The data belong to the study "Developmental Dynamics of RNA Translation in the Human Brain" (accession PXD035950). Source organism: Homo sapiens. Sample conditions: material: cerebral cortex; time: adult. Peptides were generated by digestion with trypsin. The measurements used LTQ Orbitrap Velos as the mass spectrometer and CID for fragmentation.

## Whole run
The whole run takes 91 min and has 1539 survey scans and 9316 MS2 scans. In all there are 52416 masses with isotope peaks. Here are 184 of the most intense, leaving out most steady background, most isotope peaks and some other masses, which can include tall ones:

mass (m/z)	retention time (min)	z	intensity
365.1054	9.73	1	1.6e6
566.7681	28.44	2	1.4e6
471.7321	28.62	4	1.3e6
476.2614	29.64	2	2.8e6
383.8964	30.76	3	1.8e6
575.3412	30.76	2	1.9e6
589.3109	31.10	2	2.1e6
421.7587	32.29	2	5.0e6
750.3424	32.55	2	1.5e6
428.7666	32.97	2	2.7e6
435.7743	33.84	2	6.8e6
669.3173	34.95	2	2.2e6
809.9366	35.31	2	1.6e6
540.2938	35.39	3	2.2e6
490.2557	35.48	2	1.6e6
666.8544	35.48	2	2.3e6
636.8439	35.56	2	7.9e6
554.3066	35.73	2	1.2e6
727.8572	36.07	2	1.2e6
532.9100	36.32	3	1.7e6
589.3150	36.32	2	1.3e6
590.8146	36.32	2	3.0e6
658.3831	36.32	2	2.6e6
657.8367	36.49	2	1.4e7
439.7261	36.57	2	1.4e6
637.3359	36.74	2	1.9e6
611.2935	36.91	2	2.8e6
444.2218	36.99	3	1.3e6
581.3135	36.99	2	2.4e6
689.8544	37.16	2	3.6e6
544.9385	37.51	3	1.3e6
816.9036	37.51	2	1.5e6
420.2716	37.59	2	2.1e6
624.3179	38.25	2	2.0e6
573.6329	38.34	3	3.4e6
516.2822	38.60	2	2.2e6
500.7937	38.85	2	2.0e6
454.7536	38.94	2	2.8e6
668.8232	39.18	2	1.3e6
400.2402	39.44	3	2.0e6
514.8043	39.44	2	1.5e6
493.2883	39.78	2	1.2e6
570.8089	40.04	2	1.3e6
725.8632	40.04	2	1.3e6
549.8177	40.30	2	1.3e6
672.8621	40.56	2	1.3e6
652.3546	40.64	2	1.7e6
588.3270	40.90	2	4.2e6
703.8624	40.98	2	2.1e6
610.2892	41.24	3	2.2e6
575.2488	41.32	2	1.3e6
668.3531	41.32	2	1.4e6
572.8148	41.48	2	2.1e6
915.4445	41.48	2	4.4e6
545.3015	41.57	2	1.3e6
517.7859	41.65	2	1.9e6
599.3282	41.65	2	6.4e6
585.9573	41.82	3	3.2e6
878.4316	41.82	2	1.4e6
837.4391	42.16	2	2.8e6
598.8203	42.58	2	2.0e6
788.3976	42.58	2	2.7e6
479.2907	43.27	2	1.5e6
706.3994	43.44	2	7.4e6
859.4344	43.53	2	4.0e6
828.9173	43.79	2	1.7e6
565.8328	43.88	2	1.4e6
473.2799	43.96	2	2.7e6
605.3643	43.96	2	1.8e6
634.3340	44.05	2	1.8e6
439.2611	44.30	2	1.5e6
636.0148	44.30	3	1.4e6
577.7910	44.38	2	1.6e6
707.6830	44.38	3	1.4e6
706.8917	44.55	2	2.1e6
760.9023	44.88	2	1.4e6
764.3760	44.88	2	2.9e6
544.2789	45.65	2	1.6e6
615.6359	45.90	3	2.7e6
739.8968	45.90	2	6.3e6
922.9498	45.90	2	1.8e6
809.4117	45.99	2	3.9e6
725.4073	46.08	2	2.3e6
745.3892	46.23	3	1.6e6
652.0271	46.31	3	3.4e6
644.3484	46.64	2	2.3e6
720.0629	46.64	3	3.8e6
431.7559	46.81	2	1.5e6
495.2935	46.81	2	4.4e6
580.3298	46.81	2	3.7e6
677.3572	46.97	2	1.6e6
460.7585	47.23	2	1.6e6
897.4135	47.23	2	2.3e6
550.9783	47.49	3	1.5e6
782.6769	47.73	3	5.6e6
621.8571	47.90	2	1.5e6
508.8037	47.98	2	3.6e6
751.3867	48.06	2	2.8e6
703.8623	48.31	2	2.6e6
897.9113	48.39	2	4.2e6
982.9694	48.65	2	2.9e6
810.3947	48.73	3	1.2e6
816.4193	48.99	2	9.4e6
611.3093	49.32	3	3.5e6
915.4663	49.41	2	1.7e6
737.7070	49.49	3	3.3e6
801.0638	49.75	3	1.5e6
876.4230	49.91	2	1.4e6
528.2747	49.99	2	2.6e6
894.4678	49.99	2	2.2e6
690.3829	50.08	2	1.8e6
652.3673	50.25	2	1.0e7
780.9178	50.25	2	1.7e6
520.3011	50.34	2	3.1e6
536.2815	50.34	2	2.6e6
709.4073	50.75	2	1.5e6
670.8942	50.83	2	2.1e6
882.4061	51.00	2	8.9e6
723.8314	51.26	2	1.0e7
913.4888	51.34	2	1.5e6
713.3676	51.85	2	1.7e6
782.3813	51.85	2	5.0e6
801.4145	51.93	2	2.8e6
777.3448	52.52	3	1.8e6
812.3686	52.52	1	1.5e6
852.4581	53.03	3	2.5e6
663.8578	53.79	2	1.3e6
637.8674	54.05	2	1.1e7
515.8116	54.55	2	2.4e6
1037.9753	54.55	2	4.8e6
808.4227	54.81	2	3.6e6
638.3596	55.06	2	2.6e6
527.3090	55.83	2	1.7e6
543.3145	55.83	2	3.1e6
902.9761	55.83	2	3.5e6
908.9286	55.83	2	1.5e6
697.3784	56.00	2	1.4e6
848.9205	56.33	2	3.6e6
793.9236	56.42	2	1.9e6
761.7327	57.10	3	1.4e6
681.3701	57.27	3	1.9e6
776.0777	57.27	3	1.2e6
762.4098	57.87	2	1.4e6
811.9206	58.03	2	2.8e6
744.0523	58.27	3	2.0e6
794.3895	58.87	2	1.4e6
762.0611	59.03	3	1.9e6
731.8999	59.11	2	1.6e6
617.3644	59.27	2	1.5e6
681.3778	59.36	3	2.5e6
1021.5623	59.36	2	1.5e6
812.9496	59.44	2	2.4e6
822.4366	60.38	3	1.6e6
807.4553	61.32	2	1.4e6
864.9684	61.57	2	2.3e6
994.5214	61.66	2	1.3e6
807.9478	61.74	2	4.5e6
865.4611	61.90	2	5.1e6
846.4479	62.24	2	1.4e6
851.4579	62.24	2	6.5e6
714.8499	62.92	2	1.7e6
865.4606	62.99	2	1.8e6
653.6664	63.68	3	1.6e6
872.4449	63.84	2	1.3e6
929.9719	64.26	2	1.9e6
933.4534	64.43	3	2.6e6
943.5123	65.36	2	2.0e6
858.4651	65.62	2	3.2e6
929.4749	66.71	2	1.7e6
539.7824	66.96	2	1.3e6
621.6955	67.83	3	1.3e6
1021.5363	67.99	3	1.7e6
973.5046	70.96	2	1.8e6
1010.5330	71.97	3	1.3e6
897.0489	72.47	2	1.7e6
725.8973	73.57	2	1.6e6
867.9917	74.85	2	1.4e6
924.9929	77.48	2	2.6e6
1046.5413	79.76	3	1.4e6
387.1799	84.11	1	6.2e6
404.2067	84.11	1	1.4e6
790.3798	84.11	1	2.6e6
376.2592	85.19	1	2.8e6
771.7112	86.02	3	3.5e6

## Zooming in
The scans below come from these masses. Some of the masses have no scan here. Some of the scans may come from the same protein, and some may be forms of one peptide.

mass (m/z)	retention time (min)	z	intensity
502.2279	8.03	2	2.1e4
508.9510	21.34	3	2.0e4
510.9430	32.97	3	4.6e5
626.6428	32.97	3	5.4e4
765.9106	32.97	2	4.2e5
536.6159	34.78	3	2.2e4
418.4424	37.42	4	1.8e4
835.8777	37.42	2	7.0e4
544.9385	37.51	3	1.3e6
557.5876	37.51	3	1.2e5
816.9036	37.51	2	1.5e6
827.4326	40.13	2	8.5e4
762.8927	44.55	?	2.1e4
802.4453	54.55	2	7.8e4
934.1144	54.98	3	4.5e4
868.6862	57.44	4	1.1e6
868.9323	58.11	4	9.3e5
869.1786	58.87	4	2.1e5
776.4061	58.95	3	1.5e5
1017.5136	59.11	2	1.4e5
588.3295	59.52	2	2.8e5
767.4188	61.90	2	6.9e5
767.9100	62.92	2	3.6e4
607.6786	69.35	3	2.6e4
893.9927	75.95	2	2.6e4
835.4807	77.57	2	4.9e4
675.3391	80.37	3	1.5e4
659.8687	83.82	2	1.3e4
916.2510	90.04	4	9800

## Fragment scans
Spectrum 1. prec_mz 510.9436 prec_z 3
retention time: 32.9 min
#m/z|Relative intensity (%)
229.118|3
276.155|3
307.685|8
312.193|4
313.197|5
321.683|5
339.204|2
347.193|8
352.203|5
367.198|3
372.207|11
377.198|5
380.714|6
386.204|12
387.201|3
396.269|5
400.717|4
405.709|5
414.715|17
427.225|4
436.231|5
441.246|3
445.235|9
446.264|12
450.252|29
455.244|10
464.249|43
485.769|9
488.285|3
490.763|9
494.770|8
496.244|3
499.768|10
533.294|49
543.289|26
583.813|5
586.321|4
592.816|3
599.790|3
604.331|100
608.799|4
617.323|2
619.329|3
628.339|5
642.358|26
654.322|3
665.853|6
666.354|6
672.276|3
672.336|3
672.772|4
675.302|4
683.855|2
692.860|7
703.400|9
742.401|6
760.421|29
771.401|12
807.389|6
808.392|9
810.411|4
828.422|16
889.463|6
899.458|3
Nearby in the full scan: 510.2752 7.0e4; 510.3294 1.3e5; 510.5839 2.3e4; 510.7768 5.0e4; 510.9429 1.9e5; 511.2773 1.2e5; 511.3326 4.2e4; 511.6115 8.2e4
Peptide candidates:
1. TREGVVQ[Deamidated]GVASVAEK [99%]
Marked peaks:
276.155 → y2 +EK
347.193 → y3 +A
446.264 → y4 +V
533.294 → y5 +S
604.331 → y6 +A
703.400 → y7 +V
352.203 → y7++
760.421 → y8 +G
380.714 → y8++
889.463 → y9 +Q[Deamidated]
445.235 → y9++
494.770 → y10++ +V
387.201 → b3 +TRE
543.289 → b5 +GV
642.358 → b6 +V
321.683 → b6++
771.401 → b7 +Q[Deamidated]
386.204 → b7++
828.422 → b8 +G
414.715 → b8++
464.249 → b9++ +V
499.768 → b10++ +A
592.816 → b12++ +SV
628.339 → b13++ +A
692.860 → b14++ +E
586.321 → y6-H2O
436.231 → y9-H2O++
485.769 → y10-H2O++
377.198 → b7-H2O++
810.411 → b8-H2O
405.709 → b8-H2O++
455.244 → b9-H2O++
490.763 → b10-H2O++
583.813 → b12-H2O++
619.329 → b13-H2O++
683.855 → b14-H2O++
229.118 → int VQ[Deamidated]

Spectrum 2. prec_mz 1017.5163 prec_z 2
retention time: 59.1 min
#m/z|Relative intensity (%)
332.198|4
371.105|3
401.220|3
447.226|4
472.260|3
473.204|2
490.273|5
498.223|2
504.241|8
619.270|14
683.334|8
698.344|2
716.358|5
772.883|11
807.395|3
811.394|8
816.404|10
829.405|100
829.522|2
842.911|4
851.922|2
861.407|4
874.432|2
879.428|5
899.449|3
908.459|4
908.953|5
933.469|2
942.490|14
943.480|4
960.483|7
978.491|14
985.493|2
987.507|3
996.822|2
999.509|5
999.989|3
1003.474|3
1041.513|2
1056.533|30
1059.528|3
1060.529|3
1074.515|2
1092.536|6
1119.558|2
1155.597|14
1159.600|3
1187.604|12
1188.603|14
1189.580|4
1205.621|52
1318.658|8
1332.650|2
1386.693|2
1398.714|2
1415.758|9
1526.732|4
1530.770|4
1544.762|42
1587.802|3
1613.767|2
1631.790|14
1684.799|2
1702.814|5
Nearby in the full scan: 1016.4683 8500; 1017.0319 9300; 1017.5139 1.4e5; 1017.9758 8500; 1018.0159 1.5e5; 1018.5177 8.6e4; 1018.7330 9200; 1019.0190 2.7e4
Peptide candidates:
1. AFLASPEYVNLPIN[Deamidated]GN[Deamidated]GKQ [65%]
2. AFLASPEYVNLPIN[Deamidated]GNGKQ[Deamidated] [35%]
Marked peaks (first sequence):
447.226 → y4
504.241 → y5 +G
619.270 → y6 +N[Deamidated]
829.405 → y8 +PI
942.490 → y9 +L
1056.533 → y10 +N
1155.597 → y11 +V
1318.658 → y12 +Y
1544.762 → y14 +PE
772.883 → y14++
1631.790 → y15 +S
816.404 → y15++
851.922 → y16++ +A
908.459 → y17++ +L
332.198 → b3 +AFL
490.273 → b5 +AS
716.358 → b7 +PE
879.428 → b8 +Y
978.491 → b9 +V
1092.536 → b10 +N
1205.621 → b11 +L
1415.758 → b13 +PI
1530.770 → b14 +N[Deamidated]
1587.802 → b15 +G
1702.814 → b16 +N[Deamidated]
1526.732 → y14-H2O
1613.767 → y15-H2O
807.395 → y15-H2O++
842.911 → y16-H2O++
899.449 → y17-H2O++
472.260 → b5-H2O
698.344 → b7-H2O
861.407 → b8-H2O
960.483 → b9-H2O
1074.515 → b10-H2O
1187.604 → b11-H2O
1188.603 → b11-NH3
1398.714 → b13-NH3
498.223 → int PIN[Deamidated]GN[Deamidated]
908.953 → y17++ isotope

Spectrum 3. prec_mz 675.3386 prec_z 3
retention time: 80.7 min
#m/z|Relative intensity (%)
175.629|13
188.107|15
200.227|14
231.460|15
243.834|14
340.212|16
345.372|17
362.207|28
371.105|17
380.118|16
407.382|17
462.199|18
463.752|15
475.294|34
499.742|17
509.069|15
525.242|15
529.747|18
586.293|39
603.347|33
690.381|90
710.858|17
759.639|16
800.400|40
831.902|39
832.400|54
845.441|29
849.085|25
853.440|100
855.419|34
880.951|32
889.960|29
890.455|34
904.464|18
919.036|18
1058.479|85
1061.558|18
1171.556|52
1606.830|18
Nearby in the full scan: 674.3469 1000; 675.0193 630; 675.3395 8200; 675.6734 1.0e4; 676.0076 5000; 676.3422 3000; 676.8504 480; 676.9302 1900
Peptide candidates:
1. NMAEQIIQ[Deamidated]EIYSQIQSK [70%]
2. NMAEQ[Deamidated]IIQEIYSQIQSK [15%]
3. N[Deamidated]MAEQIIQEIYSQIQSK [10%]
Marked peaks (first sequence):
362.207 → y3 +QSK
475.294 → y4 +I
603.347 → y5 +Q
690.381 → y6 +S
853.440 → y7 +Y
889.960 → y15++
800.400 → b7
1058.479 → b9 +Q[Deamidated]E
1171.556 → b10 +I
845.441 → y14-H2O++
880.951 → y15-H2O++
890.455 → y15++ isotope

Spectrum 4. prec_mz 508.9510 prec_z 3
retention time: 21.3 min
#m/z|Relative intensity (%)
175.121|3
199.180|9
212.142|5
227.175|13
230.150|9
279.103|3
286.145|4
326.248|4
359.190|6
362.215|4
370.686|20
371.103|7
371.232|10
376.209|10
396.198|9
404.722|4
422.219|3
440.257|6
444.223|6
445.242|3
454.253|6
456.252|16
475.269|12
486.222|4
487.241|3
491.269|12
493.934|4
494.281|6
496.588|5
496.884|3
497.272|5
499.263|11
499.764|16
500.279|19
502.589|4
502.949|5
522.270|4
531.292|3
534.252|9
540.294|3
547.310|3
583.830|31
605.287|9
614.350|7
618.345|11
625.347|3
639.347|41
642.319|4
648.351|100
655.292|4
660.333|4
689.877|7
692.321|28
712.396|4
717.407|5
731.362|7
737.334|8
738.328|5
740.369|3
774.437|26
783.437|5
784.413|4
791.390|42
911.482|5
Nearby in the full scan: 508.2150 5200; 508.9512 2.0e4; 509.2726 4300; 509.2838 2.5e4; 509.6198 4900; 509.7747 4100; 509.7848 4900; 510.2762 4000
Peptide candidates:
1. TKEGVVHGVATVAEK [99%]
Marked peaks:
547.310 → y5
618.345 → y6 +A
717.407 → y7 +V
774.437 → y8 +G
911.482 → y9 +H
456.252 → y9++
583.830 → y12++ +GVV
648.351 → y13++ +E
712.396 → y14++ +K
475.269 → y14+++
230.150 → b2 +TK
359.190 → b3 +E
614.350 → b6 +GVV
376.209 → b7++ +H
404.722 → b8++ +G
454.253 → b9++ +V
540.294 → b11++ +AT
625.347 → b13++ +VA
689.877 → b14++ +E
639.347 → y13-H2O++
212.142 → b2-H2O
497.272 → b5-H2O
445.242 → b9-H2O++
531.292 → b11-H2O++
502.949 → prec-H2O+++

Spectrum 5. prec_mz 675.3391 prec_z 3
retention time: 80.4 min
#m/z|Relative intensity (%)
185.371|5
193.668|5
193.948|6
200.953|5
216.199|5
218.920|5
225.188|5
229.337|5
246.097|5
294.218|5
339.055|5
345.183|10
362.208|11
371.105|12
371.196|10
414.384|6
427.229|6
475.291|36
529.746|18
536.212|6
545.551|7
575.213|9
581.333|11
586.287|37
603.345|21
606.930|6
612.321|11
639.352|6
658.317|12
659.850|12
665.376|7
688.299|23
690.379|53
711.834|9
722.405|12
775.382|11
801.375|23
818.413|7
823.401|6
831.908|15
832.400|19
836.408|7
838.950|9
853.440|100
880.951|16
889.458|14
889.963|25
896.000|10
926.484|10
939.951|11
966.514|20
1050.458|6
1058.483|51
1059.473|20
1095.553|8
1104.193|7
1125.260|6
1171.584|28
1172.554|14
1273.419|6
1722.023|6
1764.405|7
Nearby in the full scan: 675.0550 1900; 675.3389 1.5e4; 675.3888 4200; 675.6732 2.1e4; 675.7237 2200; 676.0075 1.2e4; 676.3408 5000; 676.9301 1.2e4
Peptide candidates:
1. NMAEQ[Deamidated]IIQEIYSQIQSK [65%]
2. N[Deamidated]MAEQIIQEIYSQIQSK [30%]
Marked peaks (first sequence):
362.208 → y3 +QSK
475.291 → y4 +I
603.345 → y5 +Q
690.379 → y6 +S
853.440 → y7 +Y
427.229 → y7++
966.514 → y8 +I
1095.553 → y9 +E
612.321 → y10++ +Q
889.963 → y15++
575.213 → b5
688.299 → b6 +I
801.375 → b7 +I
1058.483 → b9 +QE
1171.584 → b10 +I
345.183 → y3-NH3
836.408 → y7-NH3
659.850 → y11-H2O++
880.951 → y15-H2O++
371.196 → int IQE

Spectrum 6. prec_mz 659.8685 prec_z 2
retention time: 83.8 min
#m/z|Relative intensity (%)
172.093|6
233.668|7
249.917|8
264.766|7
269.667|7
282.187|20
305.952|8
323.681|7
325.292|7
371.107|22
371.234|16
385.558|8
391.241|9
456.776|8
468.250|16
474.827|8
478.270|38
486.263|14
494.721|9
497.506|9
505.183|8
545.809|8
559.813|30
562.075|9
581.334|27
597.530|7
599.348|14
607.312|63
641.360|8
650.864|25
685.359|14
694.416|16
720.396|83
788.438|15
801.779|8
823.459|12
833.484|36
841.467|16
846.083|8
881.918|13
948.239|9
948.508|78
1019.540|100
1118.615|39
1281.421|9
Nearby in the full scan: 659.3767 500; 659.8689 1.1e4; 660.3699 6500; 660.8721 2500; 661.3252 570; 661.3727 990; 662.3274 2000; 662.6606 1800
Peptide candidates:
1. LSVADLIESMLK [99%]
Marked peaks:
391.241 → y3 +MLK
478.270 → y4 +S
607.312 → y5 +E
720.396 → y6 +I
833.484 → y7 +L
948.508 → y8 +D
1019.540 → y9 +A
1118.615 → y10 +V
559.813 → y10++
371.234 → b4
486.263 → b5 +D
599.348 → b6 +L
841.467 → b8 +IE
282.187 → b3-H2O
468.250 → b5-H2O
581.334 → b6-H2O
694.416 → b7-H2O
823.459 → b8-H2O
650.864 → prec-H2O++

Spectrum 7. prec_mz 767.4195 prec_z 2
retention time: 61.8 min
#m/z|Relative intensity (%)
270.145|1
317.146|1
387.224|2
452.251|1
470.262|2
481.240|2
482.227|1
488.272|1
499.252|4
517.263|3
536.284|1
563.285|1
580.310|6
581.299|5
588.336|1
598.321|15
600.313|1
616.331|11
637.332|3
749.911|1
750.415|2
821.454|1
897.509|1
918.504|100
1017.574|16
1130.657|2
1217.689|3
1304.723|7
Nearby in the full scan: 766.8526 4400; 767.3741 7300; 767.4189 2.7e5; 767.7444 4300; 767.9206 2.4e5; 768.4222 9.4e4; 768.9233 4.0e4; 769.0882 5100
Peptide candidates:
1. TQSSLVPALTDFVR [99%]
Marked peaks:
536.284 → y4
637.332 → y5 +T
750.415 → y6 +L
821.454 → y7 +A
918.504 → y8 +P
1017.574 → y9 +V
1130.657 → y10 +L
1217.689 → y11 +S
1304.723 → y12 +S
317.146 → b3 +TQS
517.263 → b5 +SL
616.331 → b6 +V
897.509 → b9 +PAL
499.252 → b5-H2O
598.321 → b6-H2O
588.336 → a6
387.224 → int SSLV

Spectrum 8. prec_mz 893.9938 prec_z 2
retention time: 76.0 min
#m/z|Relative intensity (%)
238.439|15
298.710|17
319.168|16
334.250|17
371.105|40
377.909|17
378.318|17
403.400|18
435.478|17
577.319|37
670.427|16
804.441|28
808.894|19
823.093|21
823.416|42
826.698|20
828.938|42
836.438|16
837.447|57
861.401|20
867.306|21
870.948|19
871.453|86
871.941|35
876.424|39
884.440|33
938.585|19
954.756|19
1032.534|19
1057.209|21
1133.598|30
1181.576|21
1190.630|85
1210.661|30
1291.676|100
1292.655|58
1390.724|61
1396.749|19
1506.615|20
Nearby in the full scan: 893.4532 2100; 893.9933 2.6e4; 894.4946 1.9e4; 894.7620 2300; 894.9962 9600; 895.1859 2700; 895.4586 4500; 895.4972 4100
Peptide candidates:
1. IPSVVTGTDIVQWLMK [99%]
Marked peaks:
577.319 → y4
804.441 → y6 +VQ
1133.598 → y9 +TDI
1190.630 → y10 +G
1291.676 → y11 +T
1390.724 → y12 +V
837.447 → y15++ +PSV
1210.661 → b12
1396.749 → b13 +W
828.938 → y15-NH3++

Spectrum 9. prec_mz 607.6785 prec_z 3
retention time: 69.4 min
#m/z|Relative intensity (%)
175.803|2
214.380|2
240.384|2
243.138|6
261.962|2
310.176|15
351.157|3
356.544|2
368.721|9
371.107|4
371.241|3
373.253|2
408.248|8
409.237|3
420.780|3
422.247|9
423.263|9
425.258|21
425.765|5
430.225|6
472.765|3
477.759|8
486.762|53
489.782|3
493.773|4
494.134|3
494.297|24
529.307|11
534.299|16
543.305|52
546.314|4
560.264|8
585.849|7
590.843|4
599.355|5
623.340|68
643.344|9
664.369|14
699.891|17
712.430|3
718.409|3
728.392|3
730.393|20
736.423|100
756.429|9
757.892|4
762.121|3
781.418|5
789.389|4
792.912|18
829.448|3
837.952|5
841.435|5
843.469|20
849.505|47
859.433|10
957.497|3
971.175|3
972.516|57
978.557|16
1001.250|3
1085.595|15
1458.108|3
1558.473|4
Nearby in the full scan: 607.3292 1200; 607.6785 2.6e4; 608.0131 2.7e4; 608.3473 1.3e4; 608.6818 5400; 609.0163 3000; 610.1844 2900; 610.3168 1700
Peptide candidates:
1. ITRVEMLEIIEAIYK [99%]
Marked peaks:
310.176 → y2 +YK
423.263 → y3 +I
494.297 → y4 +A
623.340 → y5 +E
736.423 → y6 +I
368.721 → y6++
849.505 → y7 +I
425.258 → y7++
978.557 → y8 +E
489.782 → y8++
546.314 → y9++ +L
371.241 → b3 +ITR
599.355 → b5 +VE
730.393 → b6 +M
843.469 → b7 +L
422.247 → b7++
972.516 → b8 +E
486.762 → b8++
1085.595 → b9 +I
543.305 → b9++
664.369 → b11++ +IE
699.891 → b12++ +A
756.429 → b13++ +I
837.952 → b14++ +Y
718.409 → y6-H2O
477.759 → b8-H2O++
534.299 → b9-H2O++
590.843 → b10-H2O++
829.448 → b14-NH3++

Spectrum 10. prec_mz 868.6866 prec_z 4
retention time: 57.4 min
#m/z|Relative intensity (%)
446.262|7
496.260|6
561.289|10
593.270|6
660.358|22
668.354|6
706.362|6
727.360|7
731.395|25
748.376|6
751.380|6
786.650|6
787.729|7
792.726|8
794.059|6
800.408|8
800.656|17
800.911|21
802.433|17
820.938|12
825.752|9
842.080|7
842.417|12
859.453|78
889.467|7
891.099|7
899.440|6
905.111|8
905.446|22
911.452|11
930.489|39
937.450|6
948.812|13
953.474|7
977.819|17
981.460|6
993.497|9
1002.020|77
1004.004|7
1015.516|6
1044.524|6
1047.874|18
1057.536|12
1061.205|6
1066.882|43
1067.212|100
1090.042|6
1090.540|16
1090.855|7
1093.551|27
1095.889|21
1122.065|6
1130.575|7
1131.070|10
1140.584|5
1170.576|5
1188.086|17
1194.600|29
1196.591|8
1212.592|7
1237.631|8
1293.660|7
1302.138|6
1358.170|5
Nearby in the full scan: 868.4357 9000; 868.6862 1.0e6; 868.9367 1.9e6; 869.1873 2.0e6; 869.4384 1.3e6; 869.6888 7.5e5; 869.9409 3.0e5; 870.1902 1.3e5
Peptide candidates:
1. WSGPLSLQEVDEQPQHPLHVTYAGAAVDELGK [99%]
Marked peaks:
446.262 → y4
561.289 → y5 +D
660.358 → y6 +V
731.395 → y7 +A
802.433 → y8 +A
859.453 → y9 +G
930.489 → y10 +A
1093.551 → y11 +Y
1194.600 → y12 +T
1293.660 → y13 +V
820.938 → y16++ +PLH
889.467 → y17++ +H
1002.020 → y19++ +PQ
668.354 → y19+++
1130.575 → y21++ +EQ
1188.086 → y22++ +D
1237.631 → y23++ +V
1302.138 → y24++ +E
948.812 → y26+++ +LQ
977.819 → y27+++ +S
1015.516 → y28+++ +L
1047.874 → y29+++ +P
1066.882 → y30+++ +G
800.408 → y30++++
1095.889 → y31+++ +S
1212.592 → b11
1090.042 → b19++
842.417 → y9-NH3
993.497 → y19-NH3++
1057.536 → y20-NH3++
1122.065 → y21-NH3++
981.460 → b9-NH3
1131.070 → b20-NH3++
800.656 → y30++++ isotope
800.911 → y30++++ 2nd isotope
1067.212 → y30+++ isotope

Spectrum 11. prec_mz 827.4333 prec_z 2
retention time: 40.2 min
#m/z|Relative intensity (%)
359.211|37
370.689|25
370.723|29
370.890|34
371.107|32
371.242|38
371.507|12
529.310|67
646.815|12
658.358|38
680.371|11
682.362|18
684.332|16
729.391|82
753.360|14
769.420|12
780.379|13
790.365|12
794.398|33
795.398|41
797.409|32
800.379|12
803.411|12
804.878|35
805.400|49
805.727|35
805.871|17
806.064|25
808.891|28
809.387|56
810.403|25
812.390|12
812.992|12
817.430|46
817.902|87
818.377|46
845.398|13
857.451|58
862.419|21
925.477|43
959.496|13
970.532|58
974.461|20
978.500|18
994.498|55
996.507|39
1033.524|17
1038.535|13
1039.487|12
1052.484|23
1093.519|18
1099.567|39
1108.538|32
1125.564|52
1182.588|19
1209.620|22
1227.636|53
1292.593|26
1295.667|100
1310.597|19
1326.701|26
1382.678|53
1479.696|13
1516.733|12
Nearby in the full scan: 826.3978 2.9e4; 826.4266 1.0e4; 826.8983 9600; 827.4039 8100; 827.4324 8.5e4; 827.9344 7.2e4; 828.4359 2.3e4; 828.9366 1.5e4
Peptide candidates:
1. GQAAVQQ[Deamidated]LQAEGLSPR [90%]
2. GQAAVQ[Deamidated]QLQAEGLSPR [5%]
Marked peaks (first sequence):
359.211 → y3 +SPR
529.310 → y5 +GL
658.358 → y6 +E
729.391 → y7 +A
857.451 → y8 +Q
970.532 → y9 +L
1099.567 → y10 +Q[Deamidated]
1227.636 → y11 +Q
1326.701 → y12 +V
684.332 → b7
797.409 → b8 +L
925.477 → b9 +Q
996.507 → b10 +A
1125.564 → b11 +E
1182.588 → b12 +G
1295.667 → b13 +L
1382.678 → b14 +S
1209.620 → y11-H2O
780.379 → b8-NH3
978.500 → b10-H2O
1108.538 → b11-NH3
769.420 → a8

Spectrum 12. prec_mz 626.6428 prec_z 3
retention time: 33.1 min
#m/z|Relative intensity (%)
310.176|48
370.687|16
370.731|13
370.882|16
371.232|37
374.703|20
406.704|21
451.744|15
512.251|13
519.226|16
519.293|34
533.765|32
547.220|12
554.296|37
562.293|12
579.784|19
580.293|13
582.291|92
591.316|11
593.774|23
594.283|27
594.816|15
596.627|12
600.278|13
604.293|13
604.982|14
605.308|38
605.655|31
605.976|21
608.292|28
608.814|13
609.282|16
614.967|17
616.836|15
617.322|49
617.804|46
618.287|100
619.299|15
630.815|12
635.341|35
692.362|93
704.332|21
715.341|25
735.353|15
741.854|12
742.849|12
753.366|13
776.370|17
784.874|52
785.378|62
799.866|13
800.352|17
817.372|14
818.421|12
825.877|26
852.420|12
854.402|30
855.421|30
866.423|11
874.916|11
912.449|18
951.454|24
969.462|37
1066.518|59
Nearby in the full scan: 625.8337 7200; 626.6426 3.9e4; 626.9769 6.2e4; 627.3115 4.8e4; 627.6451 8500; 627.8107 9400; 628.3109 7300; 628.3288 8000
Peptide candidates:
1. VKQDM[Oxidation]PPPGGYGPIDYK [99%]
Marked peaks:
310.176 → y2 +YK
635.341 → y5 +PID
692.362 → y6 +G
855.421 → y7 +Y
912.449 → y8 +G
969.462 → y9 +G
1066.518 → y10 +P
533.765 → y10++
582.291 → y11++ +P
630.815 → y12++ +P
704.332 → y13++ +M[Oxidation]
825.877 → y15++ +QD
618.287 → b5
715.341 → b6 +P
406.704 → b7++ +P
512.251 → b10++ +PGG
593.774 → b11++ +Y
784.874 → b15++
617.322 → y5-H2O
951.454 → y9-H2O
817.372 → y15-NH3++
554.296 → b5-CH4SO
600.278 → b5-H2O
776.370 → b15-NH3++
605.308 → prec-CH4SO+++
519.226 → int KQDM[Oxidation]
785.378 → b15++ isotope

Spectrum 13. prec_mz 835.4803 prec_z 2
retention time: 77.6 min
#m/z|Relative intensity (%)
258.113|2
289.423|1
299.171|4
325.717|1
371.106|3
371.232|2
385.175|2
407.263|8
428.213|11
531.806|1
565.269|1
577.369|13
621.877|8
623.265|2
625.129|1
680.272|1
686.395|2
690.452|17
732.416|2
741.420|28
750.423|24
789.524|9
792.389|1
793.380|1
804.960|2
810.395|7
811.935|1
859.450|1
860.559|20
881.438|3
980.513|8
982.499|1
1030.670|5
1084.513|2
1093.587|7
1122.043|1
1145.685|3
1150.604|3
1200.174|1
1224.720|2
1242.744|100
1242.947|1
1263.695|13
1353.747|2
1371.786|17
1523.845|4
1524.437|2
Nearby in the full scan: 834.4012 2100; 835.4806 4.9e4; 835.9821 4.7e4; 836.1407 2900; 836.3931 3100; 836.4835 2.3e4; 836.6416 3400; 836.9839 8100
Peptide candidates:
1. AVQQ[Deamidated]PDGLAVLGIFLK [99%]
Marked peaks:
407.263 → y3 +FLK
577.369 → y5 +GI
690.452 → y6 +L
789.524 → y7 +V
860.559 → y8 +A
1030.670 → y10 +GL
1145.685 → y11 +D
1242.744 → y12 +P
621.877 → y12++
1371.786 → y13 +Q[Deamidated]
686.395 → y13++
750.423 → y14++ +Q
299.171 → b3 +AVQ
428.213 → b4 +Q[Deamidated]
810.395 → b8
881.438 → b9 +A
980.513 → b10 +V
1093.587 → b11 +L
1150.604 → b12 +G
1263.695 → b13 +I
1523.845 → b15 +FL
1224.720 → y12-H2O
741.420 → y14-H2O++
623.265 → b6-NH3
792.389 → b8-H2O
793.380 → b8-NH3

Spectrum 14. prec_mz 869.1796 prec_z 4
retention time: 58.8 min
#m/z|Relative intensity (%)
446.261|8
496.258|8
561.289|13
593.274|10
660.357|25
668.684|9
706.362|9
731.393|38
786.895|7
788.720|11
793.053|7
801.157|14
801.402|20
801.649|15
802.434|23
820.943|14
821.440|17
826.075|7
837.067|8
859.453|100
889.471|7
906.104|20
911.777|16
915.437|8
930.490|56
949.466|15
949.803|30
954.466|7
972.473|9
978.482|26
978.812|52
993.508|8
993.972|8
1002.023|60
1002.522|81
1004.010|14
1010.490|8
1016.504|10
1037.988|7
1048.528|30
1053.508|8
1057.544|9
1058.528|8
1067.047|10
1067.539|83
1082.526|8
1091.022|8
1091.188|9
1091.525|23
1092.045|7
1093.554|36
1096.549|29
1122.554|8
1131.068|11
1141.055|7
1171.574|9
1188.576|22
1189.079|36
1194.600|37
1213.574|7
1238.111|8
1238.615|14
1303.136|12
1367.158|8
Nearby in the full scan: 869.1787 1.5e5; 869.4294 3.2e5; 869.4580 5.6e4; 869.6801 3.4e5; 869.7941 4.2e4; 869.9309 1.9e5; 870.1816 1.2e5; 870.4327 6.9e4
Peptide candidates:
1. WSGPLSLQ[Deamidated]EVDEQ[Deamidated]PQHPLHVTYAGAAVDELGK [50%]
2. WSGPLSLQ[Deamidated]EVDEQPQ[Deamidated]HPLHVTYAGAAVDELGK [30%]
3. WSGPLSLQEVDEQ[Deamidated]PQ[Deamidated]HPLHVTYAGAAVDELGK [10%]
Marked peaks (first sequence):
446.261 → y4
561.289 → y5 +D
660.357 → y6 +V
731.393 → y7 +A
802.434 → y8 +A
859.453 → y9 +G
930.490 → y10 +A
1093.554 → y11 +Y
1194.600 → y12 +T
820.943 → y16++
889.471 → y17++ +H
1002.023 → y19++ +PQ
1131.068 → y21++ +EQ[Deamidated]
1188.576 → y22++ +D
1238.111 → y23++ +V
1367.158 → y25++ +Q[Deamidated]E
911.777 → y25+++
949.466 → y26+++ +L
978.482 → y27+++ +S
1048.528 → y29+++ +PL
1067.539 → y30+++ +G
1096.549 → y31+++ +S
1213.574 → b11
1091.022 → b19++
993.508 → y19-NH3++
1057.544 → y20-H2O++
1122.554 → y21-NH3++
821.440 → y16++ isotope
949.803 → y26+++ isotope
978.812 → y27+++ isotope
1002.522 → y19++ isotope
1189.079 → y22++ isotope
1238.615 → y23++ isotope

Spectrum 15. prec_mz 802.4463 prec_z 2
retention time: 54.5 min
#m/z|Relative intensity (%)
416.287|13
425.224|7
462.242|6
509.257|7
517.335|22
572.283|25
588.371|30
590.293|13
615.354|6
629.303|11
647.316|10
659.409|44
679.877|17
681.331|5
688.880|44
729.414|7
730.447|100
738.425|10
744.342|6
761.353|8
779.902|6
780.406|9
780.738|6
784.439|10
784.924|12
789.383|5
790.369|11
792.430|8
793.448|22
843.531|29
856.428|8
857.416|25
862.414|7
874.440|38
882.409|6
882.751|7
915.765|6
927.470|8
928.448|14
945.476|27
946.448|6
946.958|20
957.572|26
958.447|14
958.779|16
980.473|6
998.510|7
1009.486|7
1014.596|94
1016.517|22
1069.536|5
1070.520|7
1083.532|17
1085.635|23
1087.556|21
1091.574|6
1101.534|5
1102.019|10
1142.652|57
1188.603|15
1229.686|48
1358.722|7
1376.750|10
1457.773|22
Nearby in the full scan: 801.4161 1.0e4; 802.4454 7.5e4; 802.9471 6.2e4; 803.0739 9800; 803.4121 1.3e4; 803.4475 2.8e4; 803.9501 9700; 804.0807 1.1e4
Peptide candidates:
1. GAVFSGAGNIAAATGLVK [99%]
Marked peaks:
416.287 → y4
517.335 → y5 +T
588.371 → y6 +A
659.409 → y7 +A
730.447 → y8 +A
843.531 → y9 +I
957.572 → y10 +N
1014.596 → y11 +G
1085.635 → y12 +A
1142.652 → y13 +G
1229.686 → y14 +S
615.354 → y14++
1376.750 → y15 +F
688.880 → y15++
590.293 → b7
647.316 → b8 +G
761.353 → b9 +N
874.440 → b10 +I
945.476 → b11 +A
1016.517 → b12 +A
1087.556 → b13 +A
1188.603 → b14 +T
1358.722 → b16 +GL
1457.773 → b17 +V
679.877 → y15-H2O++
729.414 → y16-H2O++
572.283 → b7-H2O
629.303 → b8-H2O
856.428 → b10-H2O
857.416 → b10-NH3
927.470 → b11-H2O
928.448 → b11-NH3
998.510 → b12-H2O
1069.536 → b13-H2O
1070.520 → b13-NH3
793.448 → prec-H2O++

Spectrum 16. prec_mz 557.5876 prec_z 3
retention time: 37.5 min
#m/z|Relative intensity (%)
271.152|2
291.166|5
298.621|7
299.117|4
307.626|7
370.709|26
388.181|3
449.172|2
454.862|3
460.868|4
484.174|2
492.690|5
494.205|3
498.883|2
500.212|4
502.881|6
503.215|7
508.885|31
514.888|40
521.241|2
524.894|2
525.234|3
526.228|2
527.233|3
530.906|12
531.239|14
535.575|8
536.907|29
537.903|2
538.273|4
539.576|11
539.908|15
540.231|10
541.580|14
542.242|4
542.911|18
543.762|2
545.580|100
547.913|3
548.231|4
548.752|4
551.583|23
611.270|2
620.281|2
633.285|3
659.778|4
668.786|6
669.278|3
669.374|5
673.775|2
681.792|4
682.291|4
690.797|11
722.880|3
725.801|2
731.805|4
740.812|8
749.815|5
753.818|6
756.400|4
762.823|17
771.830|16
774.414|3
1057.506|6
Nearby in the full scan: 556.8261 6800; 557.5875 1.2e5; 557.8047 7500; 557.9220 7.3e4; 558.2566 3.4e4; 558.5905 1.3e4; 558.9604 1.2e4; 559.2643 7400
Peptide candidates:
1. NRPTSISWDGLDSGK, carrying a calcium ion in place of two protons (+37.947 Da) at an undetermined site [90%]
Marked peaks:
291.166 → y3 +SGK
271.152 → b2 +NR
669.374 → b6
756.400 → b7 +S
548.231 → b9++ +WD[Cation:Ca]
633.285 → b11++ +GL
690.797 → b12++ +D
762.823 → b14++ +SG
388.181 → y4-H2O
449.172 → y8-H2O++
492.690 → y9-H2O++
538.273 → b5-H2O
681.792 → b12-H2O++
725.801 → b13-NH3++
753.818 → b14-H2O++
551.583 → prec-H2O+++
682.291 → b12-H2O++ isotope

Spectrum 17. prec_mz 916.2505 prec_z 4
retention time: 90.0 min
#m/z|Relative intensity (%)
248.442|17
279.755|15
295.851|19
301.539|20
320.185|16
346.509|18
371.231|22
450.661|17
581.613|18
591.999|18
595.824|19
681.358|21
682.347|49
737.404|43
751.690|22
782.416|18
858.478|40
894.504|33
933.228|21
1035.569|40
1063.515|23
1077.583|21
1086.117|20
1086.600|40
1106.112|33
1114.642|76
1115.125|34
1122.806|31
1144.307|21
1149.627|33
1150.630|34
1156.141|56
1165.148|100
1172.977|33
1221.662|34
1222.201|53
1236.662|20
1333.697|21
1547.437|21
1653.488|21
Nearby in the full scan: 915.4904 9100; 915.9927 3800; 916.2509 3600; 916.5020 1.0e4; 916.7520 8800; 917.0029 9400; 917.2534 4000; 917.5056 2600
Peptide candidates:
1. TLTSLNIESNFITGTGILALVEALKENDTLTEIK [60%]
2. other [40%]
Marked peaks:
595.824 → y10++
858.478 → y15++
1035.569 → y19++
1086.117 → y20++ +T
1114.642 → y21++ +G
1165.148 → y22++ +T
1333.697 → b12
371.231 → y3-H2O
1077.583 → y20-NH3++
1106.112 → y21-NH3++
1156.141 → y22-H2O++

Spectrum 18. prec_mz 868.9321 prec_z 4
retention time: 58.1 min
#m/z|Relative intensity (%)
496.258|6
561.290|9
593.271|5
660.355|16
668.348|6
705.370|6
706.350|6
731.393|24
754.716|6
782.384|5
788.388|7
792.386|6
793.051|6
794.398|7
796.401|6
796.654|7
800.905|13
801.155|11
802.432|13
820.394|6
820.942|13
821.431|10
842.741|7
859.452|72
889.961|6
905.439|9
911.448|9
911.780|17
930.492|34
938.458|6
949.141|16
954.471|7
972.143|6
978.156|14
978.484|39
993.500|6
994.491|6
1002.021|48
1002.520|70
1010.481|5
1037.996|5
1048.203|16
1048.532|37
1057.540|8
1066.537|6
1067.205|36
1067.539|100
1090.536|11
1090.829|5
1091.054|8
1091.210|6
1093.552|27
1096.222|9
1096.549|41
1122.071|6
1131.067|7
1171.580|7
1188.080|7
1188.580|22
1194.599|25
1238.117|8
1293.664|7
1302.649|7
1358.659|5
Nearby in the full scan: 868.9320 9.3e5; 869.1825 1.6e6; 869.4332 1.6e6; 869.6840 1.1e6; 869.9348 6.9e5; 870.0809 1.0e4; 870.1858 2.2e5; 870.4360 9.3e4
Peptide candidates:
1. WSGPLSLQEVDEQPQ[Deamidated]HPLHVTYAGAAVDELGK [40%]
2. WSGPLSLQEVDEQ[Deamidated]PQHPLHVTYAGAAVDELGK [40%]
3. other [20%]
Marked peaks (first sequence):
561.290 → y5
660.355 → y6 +V
731.393 → y7 +A
802.432 → y8 +A
859.452 → y9 +G
930.492 → y10 +A
1093.552 → y11 +Y
1194.599 → y12 +T
1293.664 → y13 +V
820.942 → y16++ +PLH
1002.520 → y19++ +PQ[Deamidated]H
1066.537 → y20++ +Q
1131.067 → y21++ +E
1188.580 → y22++ +D
1238.117 → y23++ +V
1302.649 → y24++ +E
911.448 → y25+++ +Q
949.141 → y26+++ +L
978.156 → y27+++ +S
1048.203 → y29+++ +PL
1067.205 → y30+++ +G
1096.222 → y31+++ +S
1090.536 → b19++
938.458 → b26+++
993.500 → y19-H2O++
1057.540 → y20-H2O++
1122.071 → y21-H2O++
911.780 → y25+++ isotope
978.484 → y27+++ isotope
1048.532 → y29+++ isotope
1067.539 → y30+++ isotope

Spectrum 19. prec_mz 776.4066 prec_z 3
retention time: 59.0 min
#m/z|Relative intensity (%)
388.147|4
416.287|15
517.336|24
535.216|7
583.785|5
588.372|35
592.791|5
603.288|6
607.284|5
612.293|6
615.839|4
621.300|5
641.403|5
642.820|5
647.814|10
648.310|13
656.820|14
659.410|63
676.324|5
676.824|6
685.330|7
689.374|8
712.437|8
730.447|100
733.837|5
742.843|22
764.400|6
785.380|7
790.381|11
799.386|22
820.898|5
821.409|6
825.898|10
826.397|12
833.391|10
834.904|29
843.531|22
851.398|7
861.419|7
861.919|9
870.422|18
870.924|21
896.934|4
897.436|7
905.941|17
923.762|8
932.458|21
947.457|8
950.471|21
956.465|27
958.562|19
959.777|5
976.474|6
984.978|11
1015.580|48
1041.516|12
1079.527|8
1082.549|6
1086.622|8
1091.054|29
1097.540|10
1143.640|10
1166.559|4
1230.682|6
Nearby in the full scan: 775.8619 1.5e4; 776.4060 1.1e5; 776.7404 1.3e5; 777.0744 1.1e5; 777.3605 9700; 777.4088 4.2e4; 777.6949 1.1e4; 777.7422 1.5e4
Relative to scan 15, this peptide measures about 723.32 Da heavier. Shared peaks include scan 15's y4, y5, y6, y7, y8 and y9.
Peptide candidates:
1. EQASHLGGAVFSGAGN[Deamidated]IAAATGLVK [99%]
Marked peaks:
416.287 → y4
517.336 → y5 +T
588.372 → y6 +A
659.410 → y7 +A
730.447 → y8 +A
843.531 → y9 +I
958.562 → y10 +N[Deamidated]
1015.580 → y11 +G
1086.622 → y12 +A
1143.640 → y13 +G
1230.682 → y14 +S
615.839 → y14++
689.374 → y15++ +F
851.398 → b9
950.471 → b10 +V
1097.540 → b11 +F
592.791 → b12++ +S
621.300 → b13++ +G
656.820 → b14++ +A
685.330 → b15++ +G
742.843 → b16++ +N[Deamidated]
799.386 → b17++ +I
834.904 → b18++ +A
870.422 → b19++ +A
905.941 → b20++ +A
956.465 → b21++ +T
984.978 → b22++ +G
1041.516 → b23++ +L
1091.054 → b24++ +V
641.403 → y7-H2O
712.437 → y8-H2O
648.310 → b6-H2O
833.391 → b9-H2O
932.458 → b10-H2O
1079.527 → b11-H2O
1166.559 → b12-H2O
583.785 → b12-H2O++
612.293 → b13-H2O++
647.814 → b14-H2O++
676.324 → b15-H2O++
733.837 → b16-H2O++
790.381 → b17-H2O++
825.898 → b18-H2O++
826.397 → b18-NH3++
861.419 → b19-H2O++
896.934 → b20-H2O++
897.436 → b20-NH3++
947.457 → b21-H2O++
676.824 → b15-H2O++ isotope
861.919 → b19-H2O++ isotope
870.924 → b19++ isotope

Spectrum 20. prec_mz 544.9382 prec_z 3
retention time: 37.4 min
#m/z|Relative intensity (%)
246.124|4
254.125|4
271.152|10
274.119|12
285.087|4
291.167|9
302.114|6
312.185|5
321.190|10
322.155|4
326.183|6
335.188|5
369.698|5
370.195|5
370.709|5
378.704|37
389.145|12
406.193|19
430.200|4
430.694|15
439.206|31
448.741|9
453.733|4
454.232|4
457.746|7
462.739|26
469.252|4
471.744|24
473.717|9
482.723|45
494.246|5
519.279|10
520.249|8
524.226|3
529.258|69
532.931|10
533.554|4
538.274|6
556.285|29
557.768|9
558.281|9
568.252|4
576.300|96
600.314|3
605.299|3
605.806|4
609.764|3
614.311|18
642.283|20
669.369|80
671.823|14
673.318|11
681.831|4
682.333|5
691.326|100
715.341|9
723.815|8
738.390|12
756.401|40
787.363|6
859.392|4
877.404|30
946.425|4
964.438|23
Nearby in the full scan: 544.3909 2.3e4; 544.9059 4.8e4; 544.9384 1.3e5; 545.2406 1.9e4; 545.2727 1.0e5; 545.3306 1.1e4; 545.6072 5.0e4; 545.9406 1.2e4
Against scan 16, this peptide measures about 37.95 Da lighter. Shared peaks include scan 16's b2, b6, b7 and y3. Shifted by that mass, divided by the ion's charge: scan 16's b9++ to 529.258, b11++ to 614.311, b12++ to 671.823.
Peptide candidates:
1. NRPTSISWDGLDSGK [99%]
Marked peaks:
291.167 → y3 +SGK
406.193 → y4 +D
519.279 → y5 +L
576.300 → y6 +G
691.326 → y7 +D
877.404 → y8 +W
439.206 → y8++
964.438 → y9 +S
482.723 → y9++
681.831 → y13++
271.152 → b2 +NR
469.252 → b4 +PT
556.285 → b5 +S
669.369 → b6 +I
335.188 → b6++
756.401 → b7 +S
378.704 → b7++
471.744 → b8++ +W
529.258 → b9++ +D
557.768 → b10++ +G
614.311 → b11++ +L
671.823 → b12++ +D
715.341 → b13++ +S
673.318 → y7-H2O
859.392 → y8-H2O
430.200 → y8-H2O++
430.694 → y8-NH3++
946.425 → y9-H2O
473.717 → y9-H2O++
254.125 → b2-NH3
538.274 → b5-H2O
326.183 → b6-H2O++
738.390 → b7-H2O
369.698 → b7-H2O++
370.195 → b7-NH3++
462.739 → b8-H2O++
520.249 → b9-H2O++
605.299 → b11-H2O++
246.124 → int SW-CO
274.119 → int SW
302.114 → int WD
389.145 → int SWD
605.806 → b11-H2O++ isotope
682.333 → y13++ isotope

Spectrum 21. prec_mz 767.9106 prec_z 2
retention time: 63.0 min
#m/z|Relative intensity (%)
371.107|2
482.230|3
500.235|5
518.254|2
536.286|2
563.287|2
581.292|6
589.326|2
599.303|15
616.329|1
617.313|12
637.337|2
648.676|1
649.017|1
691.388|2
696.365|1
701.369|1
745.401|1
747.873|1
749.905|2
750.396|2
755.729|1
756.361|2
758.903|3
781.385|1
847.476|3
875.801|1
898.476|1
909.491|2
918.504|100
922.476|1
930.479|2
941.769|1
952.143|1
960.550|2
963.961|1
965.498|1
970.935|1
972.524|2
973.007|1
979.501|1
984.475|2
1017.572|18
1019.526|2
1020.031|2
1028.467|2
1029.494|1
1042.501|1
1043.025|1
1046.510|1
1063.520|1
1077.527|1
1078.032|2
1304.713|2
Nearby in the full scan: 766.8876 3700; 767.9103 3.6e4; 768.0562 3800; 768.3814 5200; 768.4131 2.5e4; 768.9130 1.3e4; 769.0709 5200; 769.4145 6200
Against scan 7, this peptide measures about 0.98 Da heavier. Shared peaks include scan 7's y4, y5, y8, y9 and y12. Moved by the same mass: scan 7's b5 to 518.254, b6 to 617.313, b9 to 898.476.
Peptide candidates:
1. TQ[Deamidated]SSLVPALTDFVR [85%]
2. other [15%]
Marked peaks:
536.286 → y4
637.337 → y5 +T
918.504 → y8 +PAL
1017.572 → y9 +V
1304.713 → y12 +SSL
518.254 → b5
617.313 → b6 +V
898.476 → b9 +PAL
500.235 → b5-H2O
599.303 → b6-H2O
696.365 → b7-H2O
758.903 → prec-H2O++

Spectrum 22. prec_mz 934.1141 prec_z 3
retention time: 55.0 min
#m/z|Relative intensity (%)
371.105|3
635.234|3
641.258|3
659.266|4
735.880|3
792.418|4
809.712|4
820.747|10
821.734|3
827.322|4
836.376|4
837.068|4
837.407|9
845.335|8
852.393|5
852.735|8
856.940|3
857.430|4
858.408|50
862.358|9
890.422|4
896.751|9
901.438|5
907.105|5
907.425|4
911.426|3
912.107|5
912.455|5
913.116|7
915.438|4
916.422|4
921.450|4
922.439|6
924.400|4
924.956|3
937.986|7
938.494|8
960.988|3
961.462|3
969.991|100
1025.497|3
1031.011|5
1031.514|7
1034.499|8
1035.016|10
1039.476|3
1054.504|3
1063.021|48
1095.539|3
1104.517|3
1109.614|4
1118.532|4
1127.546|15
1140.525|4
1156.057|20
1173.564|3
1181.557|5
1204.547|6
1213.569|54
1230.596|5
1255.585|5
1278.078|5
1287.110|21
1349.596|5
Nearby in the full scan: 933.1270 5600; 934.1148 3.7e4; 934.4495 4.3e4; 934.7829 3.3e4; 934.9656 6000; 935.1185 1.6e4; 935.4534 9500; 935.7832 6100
Peptide candidates:
1. LNFN[Deamidated]GEGEPEELM[Oxidation]VDNWRPAQPLK [98%]
Marked peaks:
1109.614 → y9
735.880 → y12++ +M[Oxidation]VD
792.418 → y13++ +L
856.940 → y14++ +E
969.991 → y16++ +PE
1034.499 → y17++ +E
1063.021 → y18++ +G
1127.546 → y19++ +E
1156.057 → y20++ +G
1213.569 → y21++ +N[Deamidated]
1287.110 → y22++ +F
858.408 → y22+++
862.358 → b8
912.455 → y15-H2O++
937.986 → y16-CH4SO++
960.988 → y16-H2O++
1025.497 → y17-H2O++
1054.504 → y18-NH3++
1095.539 → y19-CH4SO++
1118.532 → y19-H2O++
659.266 → b6-NH3
845.335 → b8-NH3
938.494 → y16-CH4SO++ isotope

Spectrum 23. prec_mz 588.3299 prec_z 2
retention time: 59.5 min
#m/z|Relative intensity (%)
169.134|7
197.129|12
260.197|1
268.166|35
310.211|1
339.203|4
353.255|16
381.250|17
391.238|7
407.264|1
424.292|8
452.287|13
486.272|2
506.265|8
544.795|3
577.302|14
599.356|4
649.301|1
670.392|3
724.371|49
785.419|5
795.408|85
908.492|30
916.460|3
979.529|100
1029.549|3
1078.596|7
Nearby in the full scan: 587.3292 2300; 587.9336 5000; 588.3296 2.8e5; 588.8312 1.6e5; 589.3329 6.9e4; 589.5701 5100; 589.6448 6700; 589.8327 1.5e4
Peptide candidates:
1. PVAIAFADMLK [99%]
Marked peaks:
260.197 → y2 +LK
391.238 → y3 +M
506.265 → y4 +D
577.302 → y5 +A
724.371 → y6 +F
795.408 → y7 +A
908.492 → y8 +I
979.529 → y9 +A
1078.596 → y10 +V
197.129 → b2 +PV
268.166 → b3 +A
381.250 → b4 +I
452.287 → b5 +A
599.356 → b6 +F
670.392 → b7 +A
785.419 → b8 +D
916.460 → b9 +M
1029.549 → b10 +L
169.134 → a2
353.255 → a4
424.292 → a5

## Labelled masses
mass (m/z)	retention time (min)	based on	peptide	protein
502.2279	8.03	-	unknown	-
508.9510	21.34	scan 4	TKEGVVHGVATVAEK	SNCA
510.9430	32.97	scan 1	TREGVVQ[Deamidated]GVASVAEK	SNCB
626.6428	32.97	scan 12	VKQDM[Oxidation]PPPGGYGPIDYK	NDUFA13
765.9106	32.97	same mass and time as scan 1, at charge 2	TREGVVQ[Deamidated]GVASVAEK	SNCB
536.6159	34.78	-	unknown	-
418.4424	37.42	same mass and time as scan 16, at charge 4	NRPTSISWDGLDSGK, carrying a calcium ion in place of two protons (+37.947 Da) at an undetermined site	PEBP1
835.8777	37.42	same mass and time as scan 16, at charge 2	NRPTSISWDGLDSGK and a calcium ion in place of two protons (+37.947 Da), position not fixed by the fragments	PEBP1
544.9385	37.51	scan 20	NRPTSISWDGLDSGK	PEBP1
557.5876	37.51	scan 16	NRPTSISWDGLDSGK with a calcium ion in place of two protons (+37.947 Da); the site is not settled	PEBP1
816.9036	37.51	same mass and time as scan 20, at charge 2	NRPTSISWDGLDSGK	PEBP1
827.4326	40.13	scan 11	GQAAVQQ[Deamidated]LQAEGLSPR (site uncertain)	CBR1 (or a close relative)
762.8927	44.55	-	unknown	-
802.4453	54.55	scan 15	GAVFSGAGNIAAATGLVK	SNCB
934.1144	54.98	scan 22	LNFN[Deamidated]GEGEPEELM[Oxidation]VDNWRPAQPLK	CA2
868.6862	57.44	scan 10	WSGPLSLQEVDEQPQHPLHVTYAGAAVDELGK	PEBP1
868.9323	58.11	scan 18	WSGPLSLQEVDEQPQ[Deamidated]HPLHVTYAGAAVDELGK (site uncertain)	PEBP1
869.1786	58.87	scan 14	WSGPLSLQ[Deamidated]EVDEQ[Deamidated]PQHPLHVTYAGAAVDELGK (site uncertain)	PEBP1
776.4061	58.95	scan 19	EQASHLGGAVFSGAGN[Deamidated]IAAATGLVK	SNCB
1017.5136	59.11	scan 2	AFLASPEYVNLPIN[Deamidated]GN[Deamidated]GKQ (site uncertain)	GSTP1
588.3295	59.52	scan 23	PVAIAFADMLK	TMOD2
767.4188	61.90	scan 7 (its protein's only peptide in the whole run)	TQSSLVPALTDFVR	CUTA (rests on one peptide)
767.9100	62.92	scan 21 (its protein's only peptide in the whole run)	TQ[Deamidated]SSLVPALTDFVR	CUTA (rests on one peptide)
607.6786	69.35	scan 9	ITRVEMLEIIEAIYK	VSNL1
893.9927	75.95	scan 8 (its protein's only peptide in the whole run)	IPSVVTGTDIVQWLMK	RGS6 (rests on one peptide)
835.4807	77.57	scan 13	AVQQ[Deamidated]PDGLAVLGIFLK	CA2
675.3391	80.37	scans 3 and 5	NMAEQIIQ[Deamidated]EIYSQIQSK (site uncertain)	TKT
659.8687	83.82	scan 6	LSVADLIESMLK	LDHB
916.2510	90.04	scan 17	TLTSLNIESNFITGTGILALVEALKENDTLTEIK (uncertain)	TMOD2, if the peptide is right

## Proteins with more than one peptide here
- Scans 1, 15 and 19: 3 peptides of Beta-synuclein (SNCB, Q16143). These scans cover residues 44-58 and 61-85 of its 134 residues.
- Scans 10, 14, 16, 18 and 20: 2 peptides of Phosphatidylethanolamine-binding protein 1 (PEBP1, P30086). These scans cover residues 8-39 and 48-62 of its 187 residues.
- Scans 13 and 22: 2 peptides of Carbonic anhydrase 2 (CA2, P00918). These scans cover residues 133-148 and 228-251 of its 260 residues.